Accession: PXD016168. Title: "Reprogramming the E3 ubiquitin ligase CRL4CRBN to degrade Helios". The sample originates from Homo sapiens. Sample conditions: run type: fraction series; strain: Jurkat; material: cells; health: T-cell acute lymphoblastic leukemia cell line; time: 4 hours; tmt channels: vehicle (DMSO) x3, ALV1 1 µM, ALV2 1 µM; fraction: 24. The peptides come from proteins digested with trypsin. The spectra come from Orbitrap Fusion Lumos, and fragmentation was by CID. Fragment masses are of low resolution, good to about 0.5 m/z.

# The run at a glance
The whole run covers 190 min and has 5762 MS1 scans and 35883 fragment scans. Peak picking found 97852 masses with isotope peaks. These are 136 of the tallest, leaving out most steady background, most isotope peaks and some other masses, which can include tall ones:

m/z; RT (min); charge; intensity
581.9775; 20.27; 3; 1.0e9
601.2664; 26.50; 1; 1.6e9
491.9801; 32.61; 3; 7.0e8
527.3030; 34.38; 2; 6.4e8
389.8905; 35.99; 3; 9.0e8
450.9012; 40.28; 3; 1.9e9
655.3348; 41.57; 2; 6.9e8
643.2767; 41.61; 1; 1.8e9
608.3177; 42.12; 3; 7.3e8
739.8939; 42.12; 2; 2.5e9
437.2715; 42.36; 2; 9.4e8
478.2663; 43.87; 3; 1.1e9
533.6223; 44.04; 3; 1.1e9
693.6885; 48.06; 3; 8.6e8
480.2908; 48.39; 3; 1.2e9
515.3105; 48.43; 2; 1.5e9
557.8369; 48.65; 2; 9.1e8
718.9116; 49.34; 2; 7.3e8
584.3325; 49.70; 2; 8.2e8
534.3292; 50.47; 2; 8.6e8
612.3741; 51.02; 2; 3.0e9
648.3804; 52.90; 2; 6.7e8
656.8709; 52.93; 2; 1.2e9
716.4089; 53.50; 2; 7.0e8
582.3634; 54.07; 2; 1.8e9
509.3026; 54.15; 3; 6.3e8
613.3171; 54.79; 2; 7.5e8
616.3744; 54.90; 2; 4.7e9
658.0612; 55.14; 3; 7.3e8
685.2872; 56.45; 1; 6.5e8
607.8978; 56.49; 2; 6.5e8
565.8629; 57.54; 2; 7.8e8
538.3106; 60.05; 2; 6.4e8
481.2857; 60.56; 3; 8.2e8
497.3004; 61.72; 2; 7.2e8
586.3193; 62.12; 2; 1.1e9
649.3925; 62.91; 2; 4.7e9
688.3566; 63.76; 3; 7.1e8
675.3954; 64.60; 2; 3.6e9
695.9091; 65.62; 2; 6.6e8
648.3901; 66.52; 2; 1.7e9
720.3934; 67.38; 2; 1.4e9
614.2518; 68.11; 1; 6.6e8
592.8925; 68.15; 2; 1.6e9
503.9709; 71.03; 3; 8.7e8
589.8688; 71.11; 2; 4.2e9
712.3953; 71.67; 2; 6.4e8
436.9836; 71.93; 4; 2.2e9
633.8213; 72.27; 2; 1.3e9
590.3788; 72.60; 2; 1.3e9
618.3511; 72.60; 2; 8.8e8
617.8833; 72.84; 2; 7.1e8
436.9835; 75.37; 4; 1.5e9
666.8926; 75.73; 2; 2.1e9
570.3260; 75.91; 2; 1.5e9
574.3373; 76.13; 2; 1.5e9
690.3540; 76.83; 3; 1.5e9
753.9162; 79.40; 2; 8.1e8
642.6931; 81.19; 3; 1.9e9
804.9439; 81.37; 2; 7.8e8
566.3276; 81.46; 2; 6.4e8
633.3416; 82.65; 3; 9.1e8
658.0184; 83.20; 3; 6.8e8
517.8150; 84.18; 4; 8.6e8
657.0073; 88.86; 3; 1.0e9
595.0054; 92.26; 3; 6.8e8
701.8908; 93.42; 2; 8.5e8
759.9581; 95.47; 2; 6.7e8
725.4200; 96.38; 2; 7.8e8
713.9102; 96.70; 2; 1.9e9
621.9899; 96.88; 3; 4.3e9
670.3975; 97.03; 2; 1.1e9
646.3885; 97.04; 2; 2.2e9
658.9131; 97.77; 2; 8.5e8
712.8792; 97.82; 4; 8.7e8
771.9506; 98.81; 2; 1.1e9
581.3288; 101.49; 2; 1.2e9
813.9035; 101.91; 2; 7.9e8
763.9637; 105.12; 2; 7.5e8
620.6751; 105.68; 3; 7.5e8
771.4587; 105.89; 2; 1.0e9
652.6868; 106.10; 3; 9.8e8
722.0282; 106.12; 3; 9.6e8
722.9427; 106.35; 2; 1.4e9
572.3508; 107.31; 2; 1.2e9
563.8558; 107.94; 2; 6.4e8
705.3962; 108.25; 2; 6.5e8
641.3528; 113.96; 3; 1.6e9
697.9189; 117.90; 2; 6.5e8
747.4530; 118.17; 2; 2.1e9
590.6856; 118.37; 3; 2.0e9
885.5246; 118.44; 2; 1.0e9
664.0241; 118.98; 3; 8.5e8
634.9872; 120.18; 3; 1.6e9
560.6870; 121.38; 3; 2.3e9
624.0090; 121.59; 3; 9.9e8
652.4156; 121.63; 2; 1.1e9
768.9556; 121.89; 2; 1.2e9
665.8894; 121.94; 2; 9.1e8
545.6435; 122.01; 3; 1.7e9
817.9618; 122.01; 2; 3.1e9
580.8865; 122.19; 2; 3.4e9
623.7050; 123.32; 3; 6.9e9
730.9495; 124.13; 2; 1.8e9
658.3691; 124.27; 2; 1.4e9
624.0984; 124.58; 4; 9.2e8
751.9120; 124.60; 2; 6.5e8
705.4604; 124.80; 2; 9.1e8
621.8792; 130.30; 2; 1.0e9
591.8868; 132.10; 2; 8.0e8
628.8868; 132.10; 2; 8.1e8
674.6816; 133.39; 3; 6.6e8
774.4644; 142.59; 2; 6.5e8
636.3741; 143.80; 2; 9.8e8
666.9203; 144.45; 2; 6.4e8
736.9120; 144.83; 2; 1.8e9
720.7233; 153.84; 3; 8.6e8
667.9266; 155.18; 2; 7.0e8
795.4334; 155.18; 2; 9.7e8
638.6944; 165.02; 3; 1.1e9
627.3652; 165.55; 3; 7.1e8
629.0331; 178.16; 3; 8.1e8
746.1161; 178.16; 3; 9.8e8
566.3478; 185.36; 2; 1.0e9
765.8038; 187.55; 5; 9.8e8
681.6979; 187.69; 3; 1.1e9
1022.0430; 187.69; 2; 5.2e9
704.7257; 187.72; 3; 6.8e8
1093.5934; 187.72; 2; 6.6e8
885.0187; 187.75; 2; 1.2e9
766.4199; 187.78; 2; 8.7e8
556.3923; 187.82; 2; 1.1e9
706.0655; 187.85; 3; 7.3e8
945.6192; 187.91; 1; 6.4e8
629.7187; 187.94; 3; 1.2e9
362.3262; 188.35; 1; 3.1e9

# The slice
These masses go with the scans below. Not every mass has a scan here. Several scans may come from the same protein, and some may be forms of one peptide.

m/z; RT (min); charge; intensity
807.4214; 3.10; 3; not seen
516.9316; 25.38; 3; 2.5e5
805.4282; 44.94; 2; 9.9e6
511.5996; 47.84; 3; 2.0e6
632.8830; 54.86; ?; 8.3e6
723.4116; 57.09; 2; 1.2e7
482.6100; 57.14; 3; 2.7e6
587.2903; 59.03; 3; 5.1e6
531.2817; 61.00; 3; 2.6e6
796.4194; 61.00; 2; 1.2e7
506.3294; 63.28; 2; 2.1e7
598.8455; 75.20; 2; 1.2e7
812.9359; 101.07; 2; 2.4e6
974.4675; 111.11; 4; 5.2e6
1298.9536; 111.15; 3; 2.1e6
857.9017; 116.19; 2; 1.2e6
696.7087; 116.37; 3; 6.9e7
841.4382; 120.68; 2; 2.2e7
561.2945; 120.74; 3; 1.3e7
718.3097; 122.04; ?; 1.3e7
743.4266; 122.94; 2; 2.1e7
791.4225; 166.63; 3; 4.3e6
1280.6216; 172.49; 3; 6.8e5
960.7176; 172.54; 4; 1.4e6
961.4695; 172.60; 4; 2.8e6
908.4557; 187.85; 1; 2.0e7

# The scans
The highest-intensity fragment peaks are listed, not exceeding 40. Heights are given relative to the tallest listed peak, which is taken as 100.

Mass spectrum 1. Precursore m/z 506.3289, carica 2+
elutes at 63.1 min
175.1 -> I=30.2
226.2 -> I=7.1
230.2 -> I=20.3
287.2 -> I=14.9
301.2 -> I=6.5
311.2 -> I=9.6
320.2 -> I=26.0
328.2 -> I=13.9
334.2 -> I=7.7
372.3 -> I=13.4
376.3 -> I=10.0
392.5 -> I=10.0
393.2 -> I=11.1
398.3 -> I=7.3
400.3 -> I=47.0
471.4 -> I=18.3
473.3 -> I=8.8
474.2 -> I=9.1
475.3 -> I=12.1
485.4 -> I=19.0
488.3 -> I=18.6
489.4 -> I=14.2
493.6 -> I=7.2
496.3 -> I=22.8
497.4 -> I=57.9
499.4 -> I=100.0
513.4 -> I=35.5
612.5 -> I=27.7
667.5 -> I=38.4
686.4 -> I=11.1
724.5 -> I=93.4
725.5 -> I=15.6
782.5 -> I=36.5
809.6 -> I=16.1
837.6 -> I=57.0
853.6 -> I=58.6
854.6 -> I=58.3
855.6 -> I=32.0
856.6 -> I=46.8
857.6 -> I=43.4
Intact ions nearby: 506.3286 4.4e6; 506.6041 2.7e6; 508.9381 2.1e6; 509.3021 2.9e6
Peaks accounted for: y1 +R at 175.1; y5 at 513.4; y6 +V at 612.5; y7 +L at 725.5; b1 +[+229.1629]-G at 287.2; b2 +L at 400.3; b3 +V at 499.4; b5 +PA at 667.5; b6 +G at 724.5; b7 +I at 837.6; y3-NH3 at 328.2; y4-H2O at 398.3; y5-NH3 at 496.3; a2 at 372.3; a3 at 471.4; a7 at 809.6; parent-H2O 2+ at 497.4
Rank 1: [+229.1629]-GLVPAGIR
Assignment confidence: 90%
Close rivals: -
Protein: Mitochondrial dicarboxylate carrier (SLC25A10, Q9UBX3)

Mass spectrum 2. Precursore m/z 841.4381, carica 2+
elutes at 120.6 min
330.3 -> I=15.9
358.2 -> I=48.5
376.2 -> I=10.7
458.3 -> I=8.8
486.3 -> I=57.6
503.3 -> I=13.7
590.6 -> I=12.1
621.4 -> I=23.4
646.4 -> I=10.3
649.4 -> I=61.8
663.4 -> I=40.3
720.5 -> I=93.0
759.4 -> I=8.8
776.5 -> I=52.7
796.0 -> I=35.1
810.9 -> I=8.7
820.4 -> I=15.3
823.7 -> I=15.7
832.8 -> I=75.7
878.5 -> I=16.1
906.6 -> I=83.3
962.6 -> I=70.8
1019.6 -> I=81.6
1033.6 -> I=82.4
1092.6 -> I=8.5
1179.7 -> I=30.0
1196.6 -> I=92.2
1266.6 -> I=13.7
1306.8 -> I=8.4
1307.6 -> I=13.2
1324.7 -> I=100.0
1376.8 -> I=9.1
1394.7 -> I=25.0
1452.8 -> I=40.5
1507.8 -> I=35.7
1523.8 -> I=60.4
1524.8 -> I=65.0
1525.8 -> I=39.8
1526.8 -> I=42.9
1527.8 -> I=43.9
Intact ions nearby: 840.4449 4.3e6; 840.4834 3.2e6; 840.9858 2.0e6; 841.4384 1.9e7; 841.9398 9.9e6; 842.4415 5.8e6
Peaks accounted for: y4 at 503.3; y5 +C[+57.0215] at 663.4; y6 +L at 776.5; y7 +W at 962.6; y8 +A at 1033.6; y9 +Y at 1196.6; y10 +Q at 1324.7; b1 +[+229.1629]-Q at 358.2; b2 +Q at 486.3; b3 +Y at 649.4; b4 +A at 720.5; b5 +W at 906.6; b6 +L at 1019.6; b7 +C[+57.0215] at 1179.7; b8 +S at 1266.6; b9 +Q at 1394.7; b10 +L at 1507.8; y5-NH3 at 646.4; y6-NH3 at 759.4; y10-H2O at 1306.8; y10-NH3 at 1307.6; b9-H2O at 1376.8; a1 at 330.3; a2 at 458.3; a3 at 621.4; a5 at 878.5; parent-H2O 2+ at 832.8
Rank 1: [+229.1629]-QQYAWLC[+57.0215]SQLR
Assignment confidence: 99%
Close rivals: -
Protein: eEF1A lysine and N-terminal methyltransferase (METTL13, Q8N6R0)

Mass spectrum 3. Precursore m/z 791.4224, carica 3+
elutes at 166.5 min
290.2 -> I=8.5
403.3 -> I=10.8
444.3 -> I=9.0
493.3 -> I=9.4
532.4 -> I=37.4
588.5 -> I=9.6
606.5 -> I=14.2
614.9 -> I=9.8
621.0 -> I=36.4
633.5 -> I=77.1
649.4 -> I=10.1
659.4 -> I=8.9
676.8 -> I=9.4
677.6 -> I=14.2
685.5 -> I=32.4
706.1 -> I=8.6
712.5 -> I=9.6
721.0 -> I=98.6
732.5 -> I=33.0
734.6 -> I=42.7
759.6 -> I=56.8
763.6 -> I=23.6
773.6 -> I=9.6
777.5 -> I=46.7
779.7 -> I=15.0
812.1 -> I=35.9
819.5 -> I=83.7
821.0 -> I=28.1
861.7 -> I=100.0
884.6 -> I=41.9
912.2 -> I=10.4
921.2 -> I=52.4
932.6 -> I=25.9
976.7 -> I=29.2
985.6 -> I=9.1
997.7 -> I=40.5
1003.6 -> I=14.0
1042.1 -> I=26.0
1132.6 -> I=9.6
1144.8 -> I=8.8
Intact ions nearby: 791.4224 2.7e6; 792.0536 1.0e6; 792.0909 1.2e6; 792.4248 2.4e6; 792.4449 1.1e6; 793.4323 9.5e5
Peaks accounted for: y2 +DR at 290.2; y3 +L at 403.3; y4 +E at 532.4; y5 +T at 633.5; y6 +V at 732.5; y7 +S at 819.5; y8 +L at 932.6; y9 +A at 1003.6; y10 +E at 1132.6; b7 at 884.6; b8 +I at 997.7; b10 2+ +NE at 621.0; b11 2+ +E at 685.5; b12 2+ +A at 721.0; b13 2+ +L at 777.5; b14 2+ +S at 821.0; b16 2+ +VT at 921.2; b18 2+ +EL at 1042.1; b14-H2O 2+ at 812.1; b15-H2O 2+ at 861.7; b16-H2O 2+ at 912.2; b17-H2O 2+ at 976.7; b17 2+ or y9-H2O at 985.6
Rank 1: [+229.1629]-ALAQDGVINEEALSVTELDR
Assignment confidence: 99%
Close rivals: -
Protein: Programmed cell death 6-interacting protein (PDCD6IP, Q8WUM4)

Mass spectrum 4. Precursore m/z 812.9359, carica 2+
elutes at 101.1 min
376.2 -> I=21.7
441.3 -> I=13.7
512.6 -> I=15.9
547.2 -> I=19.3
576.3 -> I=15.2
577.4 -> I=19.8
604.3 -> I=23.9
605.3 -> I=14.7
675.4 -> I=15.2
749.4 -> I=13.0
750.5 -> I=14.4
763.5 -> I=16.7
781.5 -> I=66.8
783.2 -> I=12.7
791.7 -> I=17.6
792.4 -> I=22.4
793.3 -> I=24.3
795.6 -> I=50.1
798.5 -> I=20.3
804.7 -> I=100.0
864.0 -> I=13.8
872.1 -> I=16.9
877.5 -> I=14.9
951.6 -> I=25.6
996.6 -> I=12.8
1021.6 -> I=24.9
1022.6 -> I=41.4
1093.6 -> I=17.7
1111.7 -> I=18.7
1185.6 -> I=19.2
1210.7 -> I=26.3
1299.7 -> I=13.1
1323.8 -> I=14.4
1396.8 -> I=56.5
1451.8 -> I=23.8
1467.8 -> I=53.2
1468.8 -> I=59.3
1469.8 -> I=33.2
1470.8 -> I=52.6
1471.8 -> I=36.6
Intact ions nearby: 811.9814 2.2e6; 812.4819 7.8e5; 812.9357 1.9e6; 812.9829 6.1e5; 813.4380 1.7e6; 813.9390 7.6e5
Peaks accounted for: y7 at 749.4; y10 +ASN at 1021.6; b2 +[+229.1629]-PN at 441.3; b3 +Y at 604.3; b4 +A at 675.4; b8-NH3 at 1093.6; a3 at 576.3
Rank 1: [+229.1629]-PNYASNFSVIGAR
Assignment confidence: 70%
Close rivals: -
Protein: Cyclin-G-associated kinase (GAK, O14976), if the peptide is right

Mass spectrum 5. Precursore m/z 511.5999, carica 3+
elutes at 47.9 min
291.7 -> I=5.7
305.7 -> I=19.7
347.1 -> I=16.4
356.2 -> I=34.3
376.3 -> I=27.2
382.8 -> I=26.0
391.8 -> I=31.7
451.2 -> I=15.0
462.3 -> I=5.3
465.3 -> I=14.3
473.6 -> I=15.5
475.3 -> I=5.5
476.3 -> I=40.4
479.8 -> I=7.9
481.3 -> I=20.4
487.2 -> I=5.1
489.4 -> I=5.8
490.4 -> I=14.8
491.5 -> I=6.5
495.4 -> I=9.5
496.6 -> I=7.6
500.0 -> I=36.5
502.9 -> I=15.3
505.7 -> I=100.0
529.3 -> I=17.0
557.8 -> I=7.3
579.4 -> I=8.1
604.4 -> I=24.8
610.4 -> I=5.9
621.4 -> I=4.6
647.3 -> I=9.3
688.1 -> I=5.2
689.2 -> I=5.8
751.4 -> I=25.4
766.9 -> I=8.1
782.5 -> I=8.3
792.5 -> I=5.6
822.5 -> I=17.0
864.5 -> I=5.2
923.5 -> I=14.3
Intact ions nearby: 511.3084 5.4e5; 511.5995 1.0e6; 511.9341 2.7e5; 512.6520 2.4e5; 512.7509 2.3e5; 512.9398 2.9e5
Peaks accounted for: y4 at 476.3; y5 +Q at 604.4; y6 +F at 751.4; y6 2+ at 376.3; y7 +A at 822.5; y8 +T at 923.5; y8 2+ at 462.3; b2 +[+229.1629]-NH at 481.3; b3 +E at 610.4; b3 2+ at 305.7; b4 2+ +T at 356.2; b5 +A at 782.5; b5 2+ at 391.8; b6 2+ +F at 465.3; b7 2+ +Q at 529.3; b8 2+ +G at 557.8; b5-H2O 2+ at 382.8; parent-H2O 3+ at 505.7
Rank 1: [+229.1629]-NHETAFQGMLR
Assignment confidence: 99%
Close rivals: -
Protein: Induced myeloid leukemia cell differentiation protein Mcl-1 (MCL1, Q07820)

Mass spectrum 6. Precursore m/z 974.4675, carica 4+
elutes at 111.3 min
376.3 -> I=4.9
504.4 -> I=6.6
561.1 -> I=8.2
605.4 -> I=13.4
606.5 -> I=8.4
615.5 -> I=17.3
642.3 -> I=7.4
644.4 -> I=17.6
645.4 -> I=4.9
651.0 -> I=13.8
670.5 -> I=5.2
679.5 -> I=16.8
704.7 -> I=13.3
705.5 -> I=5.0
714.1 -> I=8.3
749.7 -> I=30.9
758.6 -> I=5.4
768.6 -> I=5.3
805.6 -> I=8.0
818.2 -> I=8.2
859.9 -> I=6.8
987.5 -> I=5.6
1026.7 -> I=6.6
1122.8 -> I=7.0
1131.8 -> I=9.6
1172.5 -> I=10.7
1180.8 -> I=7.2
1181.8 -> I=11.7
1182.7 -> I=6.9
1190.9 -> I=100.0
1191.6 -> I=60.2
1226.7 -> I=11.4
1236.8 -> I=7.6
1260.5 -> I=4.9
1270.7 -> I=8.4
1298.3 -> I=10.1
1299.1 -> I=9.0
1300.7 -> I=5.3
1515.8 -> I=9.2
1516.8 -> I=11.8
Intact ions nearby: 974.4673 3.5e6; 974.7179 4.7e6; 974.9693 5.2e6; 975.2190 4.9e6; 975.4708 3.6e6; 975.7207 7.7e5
Peaks accounted for: y1 +K[+229.1629] at 376.3; y2 +Q at 504.4; y3 +T at 605.4; y5 +SL at 805.6; y8 2+ +PSM at 561.1; y11 2+ +GDD at 704.7; y12 2+ +Q at 768.6; y13 2+ +V at 818.2; y21 2+ at 1190.9; y24 2+ +GSA at 1298.3; b4 at 644.4; b7 +SQQ at 987.5; b9 +GQ at 1172.5; b10 2+ +G at 615.5; b11 +A at 1300.7; b11 2+ at 651.0; b12 2+ +G at 679.5; b14 +SA at 1515.8; b14 2+ at 758.6; b23 2+ at 1180.8; y21-H2O 2+ at 1181.8; b4 isotope at 645.4
Rank 1: [+229.1629]-EEGVSQQGQGAGSAPSGSGSSWVQGDDPSMSLTQK[+229.1629]
Assignment confidence: 90%
Close rivals: -
Protein: 182 kDa tankyrase-1-binding protein (TNKS1BP1, Q9C0C2)

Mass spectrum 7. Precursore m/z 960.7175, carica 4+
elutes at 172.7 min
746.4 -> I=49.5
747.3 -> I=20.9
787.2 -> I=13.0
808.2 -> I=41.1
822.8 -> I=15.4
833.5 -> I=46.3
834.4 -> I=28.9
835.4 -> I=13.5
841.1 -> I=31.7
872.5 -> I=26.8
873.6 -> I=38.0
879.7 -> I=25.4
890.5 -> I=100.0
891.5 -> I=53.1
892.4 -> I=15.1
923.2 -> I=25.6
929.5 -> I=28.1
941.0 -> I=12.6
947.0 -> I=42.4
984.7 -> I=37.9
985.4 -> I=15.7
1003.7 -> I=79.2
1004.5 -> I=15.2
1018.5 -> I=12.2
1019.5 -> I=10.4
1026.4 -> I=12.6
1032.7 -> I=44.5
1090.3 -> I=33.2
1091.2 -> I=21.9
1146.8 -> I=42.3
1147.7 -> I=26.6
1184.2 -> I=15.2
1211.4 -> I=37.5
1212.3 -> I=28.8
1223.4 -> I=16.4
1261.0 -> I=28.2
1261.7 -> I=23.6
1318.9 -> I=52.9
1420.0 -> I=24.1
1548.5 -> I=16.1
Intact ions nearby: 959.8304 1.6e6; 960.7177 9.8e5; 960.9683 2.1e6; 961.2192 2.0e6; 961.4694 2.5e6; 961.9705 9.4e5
Peaks accounted for: y6 at 746.4; y7 +S at 833.5; y8 +G at 890.5; y9 +L at 1003.7; b7 at 1018.5; b12 2+ at 787.2; b17 2+ at 1026.4; b19 2+ +GA at 1090.3; b20 2+ +L at 1146.8; b21 2+ +E at 1211.4; b22 2+ +V at 1261.0; y8-H2O at 872.5; b6-H2O at 929.5; y6 isotope at 747.3; y7 isotope at 834.4; y8 isotope at 891.5; y9 isotope at 1004.5
Rank 1: [+229.1629]-EMQVTEAPVTQEAVNGHGALEVDMALGSPEMDVR
Assignment confidence: 90%
Close rivals: -
Protein: DNA-directed RNA polymerase I subunit RPA34 (POLR1G, O15446)

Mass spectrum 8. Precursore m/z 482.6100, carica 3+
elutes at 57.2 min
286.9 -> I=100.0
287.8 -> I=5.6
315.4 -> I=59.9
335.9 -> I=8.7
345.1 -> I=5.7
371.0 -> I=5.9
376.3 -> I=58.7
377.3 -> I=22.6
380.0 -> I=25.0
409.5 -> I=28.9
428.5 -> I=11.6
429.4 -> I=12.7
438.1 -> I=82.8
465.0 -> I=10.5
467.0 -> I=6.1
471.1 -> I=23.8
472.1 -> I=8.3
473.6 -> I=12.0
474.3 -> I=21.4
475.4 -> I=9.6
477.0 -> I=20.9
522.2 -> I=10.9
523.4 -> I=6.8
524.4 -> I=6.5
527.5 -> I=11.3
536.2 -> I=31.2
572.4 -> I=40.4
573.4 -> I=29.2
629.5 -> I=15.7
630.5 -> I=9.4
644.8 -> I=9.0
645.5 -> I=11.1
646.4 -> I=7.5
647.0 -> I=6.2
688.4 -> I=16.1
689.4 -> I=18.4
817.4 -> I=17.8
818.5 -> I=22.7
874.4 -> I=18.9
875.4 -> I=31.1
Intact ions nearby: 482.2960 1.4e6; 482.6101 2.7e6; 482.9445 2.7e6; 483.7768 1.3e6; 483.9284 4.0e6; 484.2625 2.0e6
Peaks accounted for: y1 +K[+229.1629] at 376.3; y2 +V at 475.4; y3 +P at 572.4; y3 2+ at 286.9; y4 +G at 629.5; y4 2+ at 315.4; y5 2+ +E at 380.0; b4 at 688.4; b5 +E at 817.4; b5 2+ at 409.5; b6 +G at 874.4; b6 2+ at 438.1; b8 2+ +PV at 536.2; b4-H2O 2+ at 335.9; parent-H2O 3+ at 477.0
Rank 1: [+229.1629]-GWSQEGPVK[+229.1629]
Assignment confidence: 99%
Close rivals: -
Protein: 182 kDa tankyrase-1-binding protein (TNKS1BP1, Q9C0C2)

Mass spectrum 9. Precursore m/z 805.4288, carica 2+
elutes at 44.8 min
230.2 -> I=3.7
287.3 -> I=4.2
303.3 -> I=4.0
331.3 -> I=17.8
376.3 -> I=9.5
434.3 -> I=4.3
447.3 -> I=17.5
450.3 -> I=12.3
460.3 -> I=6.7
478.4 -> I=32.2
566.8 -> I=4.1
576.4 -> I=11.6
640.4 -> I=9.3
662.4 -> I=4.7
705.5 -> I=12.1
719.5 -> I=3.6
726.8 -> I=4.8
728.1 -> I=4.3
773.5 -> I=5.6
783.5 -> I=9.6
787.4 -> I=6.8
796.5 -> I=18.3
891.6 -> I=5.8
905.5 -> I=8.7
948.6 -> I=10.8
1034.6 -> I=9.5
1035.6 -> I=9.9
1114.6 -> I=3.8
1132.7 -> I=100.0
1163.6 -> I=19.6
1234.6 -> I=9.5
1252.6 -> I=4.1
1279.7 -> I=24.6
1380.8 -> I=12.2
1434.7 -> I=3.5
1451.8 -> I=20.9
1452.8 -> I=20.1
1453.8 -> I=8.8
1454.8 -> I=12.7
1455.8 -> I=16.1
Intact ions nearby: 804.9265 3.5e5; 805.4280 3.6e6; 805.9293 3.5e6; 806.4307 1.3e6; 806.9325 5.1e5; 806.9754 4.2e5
Peaks accounted for: y1 +K[+229.1629] at 376.3; y2 +A at 447.3; y3 +E at 576.4; y4 +E at 705.5; y6 +GE at 891.6; y7 +G at 948.6; y8 +S at 1035.6; y9 +P at 1132.7; y9 2+ at 566.8; y10 +F at 1279.7; y10 2+ at 640.4; b1 +[+229.1629]-T at 331.3; b2 +F at 478.4; b4 +PS at 662.4; b5 +G at 719.5; b7 +GE at 905.5; b8 +E at 1034.6; b9 +E at 1163.6; b10 +A at 1234.6; y9-H2O at 1114.6; b2-H2O at 460.3; a1 at 303.3; a2 at 450.3; parent-H2O 2+ at 796.5
Rank 1: [+229.1629]-TFPSGGEEEAK[+229.1629]
Assignment confidence: 99%
Close rivals: -
Protein: 182 kDa tankyrase-1-binding protein (TNKS1BP1, Q9C0C2)

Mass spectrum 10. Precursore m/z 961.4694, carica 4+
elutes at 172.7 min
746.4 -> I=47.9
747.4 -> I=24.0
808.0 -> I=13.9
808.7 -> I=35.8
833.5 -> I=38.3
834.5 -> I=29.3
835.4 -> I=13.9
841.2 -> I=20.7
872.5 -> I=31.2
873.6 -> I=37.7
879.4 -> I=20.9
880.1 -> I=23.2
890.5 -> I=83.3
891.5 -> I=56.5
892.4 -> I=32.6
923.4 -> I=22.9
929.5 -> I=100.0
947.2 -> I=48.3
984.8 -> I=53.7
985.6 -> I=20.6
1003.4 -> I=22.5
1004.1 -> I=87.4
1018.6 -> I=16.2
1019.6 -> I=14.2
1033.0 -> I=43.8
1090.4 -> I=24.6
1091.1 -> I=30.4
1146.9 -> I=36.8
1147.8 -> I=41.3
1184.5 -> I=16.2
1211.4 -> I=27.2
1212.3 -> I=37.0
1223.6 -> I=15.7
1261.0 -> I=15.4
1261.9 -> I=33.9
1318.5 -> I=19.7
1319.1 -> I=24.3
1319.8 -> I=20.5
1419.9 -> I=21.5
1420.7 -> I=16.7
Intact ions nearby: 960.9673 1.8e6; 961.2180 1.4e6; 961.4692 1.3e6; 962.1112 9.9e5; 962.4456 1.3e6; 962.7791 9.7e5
Peaks accounted for: y6 at 746.4; y7 +S at 833.5; y8 +G at 890.5; y9 +L at 1003.4; b7 at 1018.6; b20 2+ at 1146.9; b21 2+ +E at 1211.4; b22 2+ +V at 1261.0; b23 2+ +D at 1318.5; b19 2+ or y21-H2O 2+ at 1090.4; y6 isotope at 747.4; y8 isotope at 891.5
Rank 1: [+229.1629]-EMQVTEAPVTQEAVNGHGALEVDMALGSPEMDVR at M+3
Assignment confidence: 55%
Close rivals: [+229.1629]-EMQVTEAPVTQEAVN[+0.9840]GHGALEVDMALGSPEMDVR at M+2 [30%]
Protein: DNA-directed RNA polymerase I subunit RPA34 (POLR1G, O15446)

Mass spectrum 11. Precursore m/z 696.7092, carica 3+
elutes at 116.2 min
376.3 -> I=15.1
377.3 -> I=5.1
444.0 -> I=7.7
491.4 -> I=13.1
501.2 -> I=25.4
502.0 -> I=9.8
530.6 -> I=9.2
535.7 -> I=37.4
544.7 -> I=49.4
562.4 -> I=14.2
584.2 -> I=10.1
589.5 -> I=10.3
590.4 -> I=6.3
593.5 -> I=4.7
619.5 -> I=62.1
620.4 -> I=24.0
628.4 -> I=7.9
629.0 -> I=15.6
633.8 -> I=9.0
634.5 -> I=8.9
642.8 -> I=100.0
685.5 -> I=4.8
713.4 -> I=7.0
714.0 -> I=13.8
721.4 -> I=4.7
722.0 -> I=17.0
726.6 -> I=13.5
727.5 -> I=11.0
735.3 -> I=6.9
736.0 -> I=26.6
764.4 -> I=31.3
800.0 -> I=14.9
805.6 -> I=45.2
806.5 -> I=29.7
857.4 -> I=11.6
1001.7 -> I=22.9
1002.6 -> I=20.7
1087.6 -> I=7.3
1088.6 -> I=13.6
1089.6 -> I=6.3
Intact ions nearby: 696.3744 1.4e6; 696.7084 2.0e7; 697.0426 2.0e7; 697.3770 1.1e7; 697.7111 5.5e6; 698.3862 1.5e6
Peaks accounted for: y1 +K[+229.1629] at 376.3; y2 +D at 491.4; y3 +A at 562.4; y4 +G at 619.5; y5 +W at 805.6; y7 +PV at 1001.7; y8 +S at 1088.6; b3 +[+229.1629]-FVI at 589.5; b4 +H at 726.6; b7 +C[+57.0215]NS at 1087.6; b9 2+ +PV at 642.8; b10 2+ +W at 735.3; b13 2+ +GAD at 857.4; b7 2+ or y8 2+ at 544.7; y4 isotope at 620.4; y5 isotope at 806.5; y8 isotope at 1089.6
Rank 1: [+229.1629]-FVIHC[+57.0215]NSPVWGADK[+229.1629]
Assignment confidence: 99%
Close rivals: -
Protein: Core histone macro-H2A.1 (MACROH2A1, O75367)

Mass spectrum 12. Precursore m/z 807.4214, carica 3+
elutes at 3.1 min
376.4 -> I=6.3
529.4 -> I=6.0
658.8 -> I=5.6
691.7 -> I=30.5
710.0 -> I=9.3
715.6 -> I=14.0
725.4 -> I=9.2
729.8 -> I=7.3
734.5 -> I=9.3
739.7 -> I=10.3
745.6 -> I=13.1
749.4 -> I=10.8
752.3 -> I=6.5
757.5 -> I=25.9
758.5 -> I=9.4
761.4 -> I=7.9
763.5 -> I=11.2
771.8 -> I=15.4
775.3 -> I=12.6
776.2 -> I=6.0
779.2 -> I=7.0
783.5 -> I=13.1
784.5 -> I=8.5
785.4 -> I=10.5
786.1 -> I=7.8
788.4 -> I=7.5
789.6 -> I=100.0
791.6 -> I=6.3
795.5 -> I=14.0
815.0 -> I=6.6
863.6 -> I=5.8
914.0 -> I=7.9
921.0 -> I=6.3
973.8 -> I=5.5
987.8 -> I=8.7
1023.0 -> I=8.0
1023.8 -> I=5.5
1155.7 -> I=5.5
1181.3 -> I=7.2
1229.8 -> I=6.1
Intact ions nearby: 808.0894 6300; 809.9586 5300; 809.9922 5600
Peaks accounted for: no ion series assigned
Rank 1: not identified

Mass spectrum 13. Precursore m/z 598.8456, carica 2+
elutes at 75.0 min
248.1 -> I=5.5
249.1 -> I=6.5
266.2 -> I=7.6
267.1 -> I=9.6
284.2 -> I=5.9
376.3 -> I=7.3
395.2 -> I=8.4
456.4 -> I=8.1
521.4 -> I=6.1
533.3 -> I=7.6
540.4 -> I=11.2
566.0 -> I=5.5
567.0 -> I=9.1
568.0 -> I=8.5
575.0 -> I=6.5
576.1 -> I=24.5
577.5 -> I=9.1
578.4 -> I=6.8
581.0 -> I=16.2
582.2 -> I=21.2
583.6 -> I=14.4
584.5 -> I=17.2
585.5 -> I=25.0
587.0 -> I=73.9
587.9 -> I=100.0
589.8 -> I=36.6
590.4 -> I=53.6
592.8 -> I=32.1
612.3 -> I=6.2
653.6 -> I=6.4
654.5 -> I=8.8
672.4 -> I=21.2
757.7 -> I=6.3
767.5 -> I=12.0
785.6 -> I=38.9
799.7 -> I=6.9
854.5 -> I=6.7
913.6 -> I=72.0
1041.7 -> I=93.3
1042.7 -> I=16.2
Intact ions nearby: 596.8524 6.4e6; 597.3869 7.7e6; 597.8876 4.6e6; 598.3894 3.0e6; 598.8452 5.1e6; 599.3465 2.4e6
Peaks accounted for: y2 +QH at 284.2; y5 +SIQ at 612.3; y7 +LE at 854.5; b2 +[+229.1629]-LL at 456.4; b3 +E at 585.5; b4 +S at 672.4; b5 +I at 785.6; b6 +Q at 913.6; b7 +Q at 1041.7; y2-H2O at 266.2; y2-NH3 at 267.1; y3-NH3 at 395.2; b4-H2O at 654.5; b5-H2O at 767.5; parent-H2O 2+ at 589.8; b7 isotope at 1042.7
Rank 1: [+229.1629]-LLESIQQH
Assignment confidence: 99%
Close rivals: -
Protein: DNA-binding protein SMUBP-2 (IGHMBP2, P38935)

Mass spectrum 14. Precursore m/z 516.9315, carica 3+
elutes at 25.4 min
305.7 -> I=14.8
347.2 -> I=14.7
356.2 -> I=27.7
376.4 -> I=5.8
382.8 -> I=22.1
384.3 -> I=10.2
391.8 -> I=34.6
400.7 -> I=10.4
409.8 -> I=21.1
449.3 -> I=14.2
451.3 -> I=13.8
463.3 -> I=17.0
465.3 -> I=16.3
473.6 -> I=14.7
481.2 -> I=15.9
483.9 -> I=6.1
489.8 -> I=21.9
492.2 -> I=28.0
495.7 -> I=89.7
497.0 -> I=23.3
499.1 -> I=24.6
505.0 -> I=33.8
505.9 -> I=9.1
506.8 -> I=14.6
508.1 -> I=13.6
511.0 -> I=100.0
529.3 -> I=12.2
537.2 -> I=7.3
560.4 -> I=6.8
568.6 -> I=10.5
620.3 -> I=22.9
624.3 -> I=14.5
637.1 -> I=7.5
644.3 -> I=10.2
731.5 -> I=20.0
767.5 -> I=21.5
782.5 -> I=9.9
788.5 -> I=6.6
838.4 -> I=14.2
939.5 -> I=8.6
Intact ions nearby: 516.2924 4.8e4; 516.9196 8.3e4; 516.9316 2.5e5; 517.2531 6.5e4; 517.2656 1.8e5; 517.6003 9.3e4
Relative to scan 5, the neutral mass is about 15.99 Da heavier. Shared peaks include that scan's b2, b3 2+, b4 2+, b5, b5 2+, b6 2+ and b7 2+. Shifted by that mass, divided by the ion's charge: scan 5's y4 to 492.2, y5 to 620.3, y6 to 767.5, y6 2+ to 384.3, y7 to 838.4.
Peaks accounted for: y4 at 492.2; y5 +Q at 620.3; y6 +F at 767.5; y6 2+ at 384.3; y7 +A at 838.4; y8 +T at 939.5; b2 +[+229.1629]-NH at 481.2; b3 2+ +E at 305.7; b4 2+ +T at 356.2; b5 +A at 782.5; b5 2+ at 391.8; b6 2+ +F at 465.3; b7 2+ +Q at 529.3; b2-H2O at 463.3; b5-H2O 2+ at 382.8; parent-H2O 3+ at 511.0
Rank 1: [+229.1629]-NHETAFQGM[+15.9949]LR
Assignment confidence: 99%
Close rivals: -
Protein: Induced myeloid leukemia cell differentiation protein Mcl-1 (MCL1, Q07820)

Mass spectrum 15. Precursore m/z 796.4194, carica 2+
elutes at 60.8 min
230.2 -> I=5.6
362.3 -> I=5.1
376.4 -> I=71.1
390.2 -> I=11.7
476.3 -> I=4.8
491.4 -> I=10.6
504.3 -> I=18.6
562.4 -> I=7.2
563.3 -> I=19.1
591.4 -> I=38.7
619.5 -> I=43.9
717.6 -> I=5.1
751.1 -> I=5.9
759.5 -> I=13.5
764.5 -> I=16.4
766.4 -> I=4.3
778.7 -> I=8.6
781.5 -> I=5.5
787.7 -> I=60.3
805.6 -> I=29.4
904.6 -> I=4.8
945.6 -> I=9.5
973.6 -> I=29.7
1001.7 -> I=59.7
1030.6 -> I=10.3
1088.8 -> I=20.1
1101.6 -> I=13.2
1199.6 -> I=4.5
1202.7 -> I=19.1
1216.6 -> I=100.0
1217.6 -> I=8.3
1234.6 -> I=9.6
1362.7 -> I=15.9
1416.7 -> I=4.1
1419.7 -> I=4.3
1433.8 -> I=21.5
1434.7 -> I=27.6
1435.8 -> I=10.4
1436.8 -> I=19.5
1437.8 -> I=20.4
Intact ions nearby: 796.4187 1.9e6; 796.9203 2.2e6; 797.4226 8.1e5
Compared with scan 11, the neutral mass is about 496.28 Da lighter. Shared peaks include scan 11's y1, y2, y3, y4, y5, y7 and y8. Shifted by that mass: scan 11's b7 to 591.4 (b3 here).
Peaks accounted for: y1 +K[+229.1629] at 376.4; y2 +D at 491.4; y3 +A at 562.4; y4 +G at 619.5; y5 +W at 805.6; y6 +V at 904.6; y7 +P at 1001.7; y8 +S at 1088.8; y9 +N at 1202.7; b1 +[+229.1629]-C[+57.0215] at 390.2; b2 +N at 504.3; b3 +S at 591.4; b6 +PVW at 973.6; b7 +G at 1030.6; b8 +A at 1101.6; b9 +D at 1216.6; b9-NH3 at 1199.6; a1 at 362.3; a2 at 476.3; a3 at 563.3; a5 at 759.5; a6 at 945.6; parent-H2O 2+ at 787.7; b9 isotope at 1217.6
Rank 1: [+229.1629]-C[+57.0215]NSPVWGADK[+229.1629]
Assignment confidence: 99%
Close rivals: -
Protein: Core histone macro-H2A.1 (MACROH2A1, O75367)

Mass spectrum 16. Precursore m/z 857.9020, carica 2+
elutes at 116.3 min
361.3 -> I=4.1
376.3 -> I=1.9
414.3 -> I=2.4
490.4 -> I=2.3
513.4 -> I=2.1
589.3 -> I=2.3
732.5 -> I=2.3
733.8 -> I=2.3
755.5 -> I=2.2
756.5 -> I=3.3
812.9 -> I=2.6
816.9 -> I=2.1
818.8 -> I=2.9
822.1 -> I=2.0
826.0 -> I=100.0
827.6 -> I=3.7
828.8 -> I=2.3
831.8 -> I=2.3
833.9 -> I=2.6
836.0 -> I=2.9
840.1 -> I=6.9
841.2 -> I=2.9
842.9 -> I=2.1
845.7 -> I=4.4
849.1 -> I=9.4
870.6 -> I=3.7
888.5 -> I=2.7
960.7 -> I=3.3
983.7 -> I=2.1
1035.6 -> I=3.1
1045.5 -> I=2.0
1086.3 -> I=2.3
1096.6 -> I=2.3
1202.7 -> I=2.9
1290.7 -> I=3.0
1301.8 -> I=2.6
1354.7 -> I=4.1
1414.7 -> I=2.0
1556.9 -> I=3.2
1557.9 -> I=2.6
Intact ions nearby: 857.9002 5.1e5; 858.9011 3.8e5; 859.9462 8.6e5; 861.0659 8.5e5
Peaks accounted for: y3 +EGR at 361.3; y7 2+ at 414.3; b3 +[+229.1629]-ETE at 589.3; b5 +WL at 888.5; b6 +F at 1035.6; b9 +GM[+15.9949]D at 1354.7; b5-H2O at 870.6; parent-H2O 2+ at 849.1
Rank 1: [+229.1629]-ETEWLFGM[+15.9949]DEGR
Assignment confidence: 90%
Close rivals: -
Protein: eEF1A lysine and N-terminal methyltransferase (METTL13, Q8N6R0)

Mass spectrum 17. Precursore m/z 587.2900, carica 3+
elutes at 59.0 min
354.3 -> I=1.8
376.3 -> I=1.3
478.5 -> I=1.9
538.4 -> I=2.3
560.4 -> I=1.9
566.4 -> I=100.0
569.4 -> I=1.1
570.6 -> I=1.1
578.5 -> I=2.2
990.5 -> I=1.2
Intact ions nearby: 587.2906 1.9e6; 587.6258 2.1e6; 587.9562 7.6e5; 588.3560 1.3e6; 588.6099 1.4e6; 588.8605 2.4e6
Peaks accounted for: no ion series assigned
Rank 1: unknown

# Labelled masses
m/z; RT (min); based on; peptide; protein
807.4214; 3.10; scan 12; unassigned; -
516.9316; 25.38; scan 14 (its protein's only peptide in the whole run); [+229.1629]-NHETAFQGM[+15.9949]LR; MCL1 (rests on one peptide)
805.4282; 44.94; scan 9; [+229.1629]-TFPSGGEEEAK[+229.1629]; TNKS1BP1
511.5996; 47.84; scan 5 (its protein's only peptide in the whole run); [+229.1629]-NHETAFQGMLR; MCL1 (rests on one peptide)
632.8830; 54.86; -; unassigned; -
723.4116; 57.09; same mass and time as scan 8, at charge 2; [+229.1629]-GWSQEGPVK[+229.1629]; TNKS1BP1
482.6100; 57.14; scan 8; [+229.1629]-GWSQEGPVK[+229.1629]; TNKS1BP1
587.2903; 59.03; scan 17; unassigned; -
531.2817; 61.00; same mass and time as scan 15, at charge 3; [+229.1629]-C[+57.0215]NSPVWGADK[+229.1629]; MACROH2A1
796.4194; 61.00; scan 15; [+229.1629]-C[+57.0215]NSPVWGADK[+229.1629]; MACROH2A1
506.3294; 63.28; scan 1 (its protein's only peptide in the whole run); [+229.1629]-GLVPAGIR; SLC25A10 (rests on one peptide)
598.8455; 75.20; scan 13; [+229.1629]-LLESIQQH; IGHMBP2
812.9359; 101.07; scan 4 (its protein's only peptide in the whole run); [+229.1629]-PNYASNFSVIGAR (uncertain); GAK, if the peptide is right (rests on one peptide)
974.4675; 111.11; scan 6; [+229.1629]-EEGVSQQGQGAGSAPSGSGSSWVQGDDPSMSLTQK[+229.1629]; TNKS1BP1
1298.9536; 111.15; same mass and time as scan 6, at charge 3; [+229.1629]-EEGVSQQGQGAGSAPSGSGSSWVQGDDPSMSLTQK[+229.1629]; TNKS1BP1
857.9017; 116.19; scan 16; [+229.1629]-ETEWLFGM[+15.9949]DEGR; METTL13
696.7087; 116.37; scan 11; [+229.1629]-FVIHC[+57.0215]NSPVWGADK[+229.1629]; MACROH2A1
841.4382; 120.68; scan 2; [+229.1629]-QQYAWLC[+57.0215]SQLR; METTL13
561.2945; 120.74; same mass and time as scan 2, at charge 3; [+229.1629]-QQYAWLC[+57.0215]SQLR; METTL13
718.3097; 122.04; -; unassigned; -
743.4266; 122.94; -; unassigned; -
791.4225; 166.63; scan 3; [+229.1629]-ALAQDGVINEEALSVTELDR; PDCD6IP
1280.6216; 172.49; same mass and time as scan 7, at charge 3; [+229.1629]-EMQVTEAPVTQEAVNGHGALEVDMALGSPEMDVR; POLR1G
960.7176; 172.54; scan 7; [+229.1629]-EMQVTEAPVTQEAVNGHGALEVDMALGSPEMDVR; POLR1G
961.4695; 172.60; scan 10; [+229.1629]-EMQVTEAPVTQEAVNGHGALEVDMALGSPEMDVR at M+3 (uncertain); POLR1G
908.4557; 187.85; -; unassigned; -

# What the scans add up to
- Scans 2 and 16: 2 peptides of eEF1A lysine and N-terminal methyltransferase (METTL13, Q8N6R0). These scans cover residues 250-260 and 310-321 of its 699 residues.
- Scans 6, 8 and 9: 3 peptides of 182 kDa tankyrase-1-binding protein (TNKS1BP1, Q9C0C2). These scans cover residues 219-227, 403-413 and 521-555 of its 1729 residues.
- Scans 11 and 15: 2 peptides of Core histone macro-H2A.1 (MACROH2A1, O75367). These scans cover residues 269-282 of its 369 residues.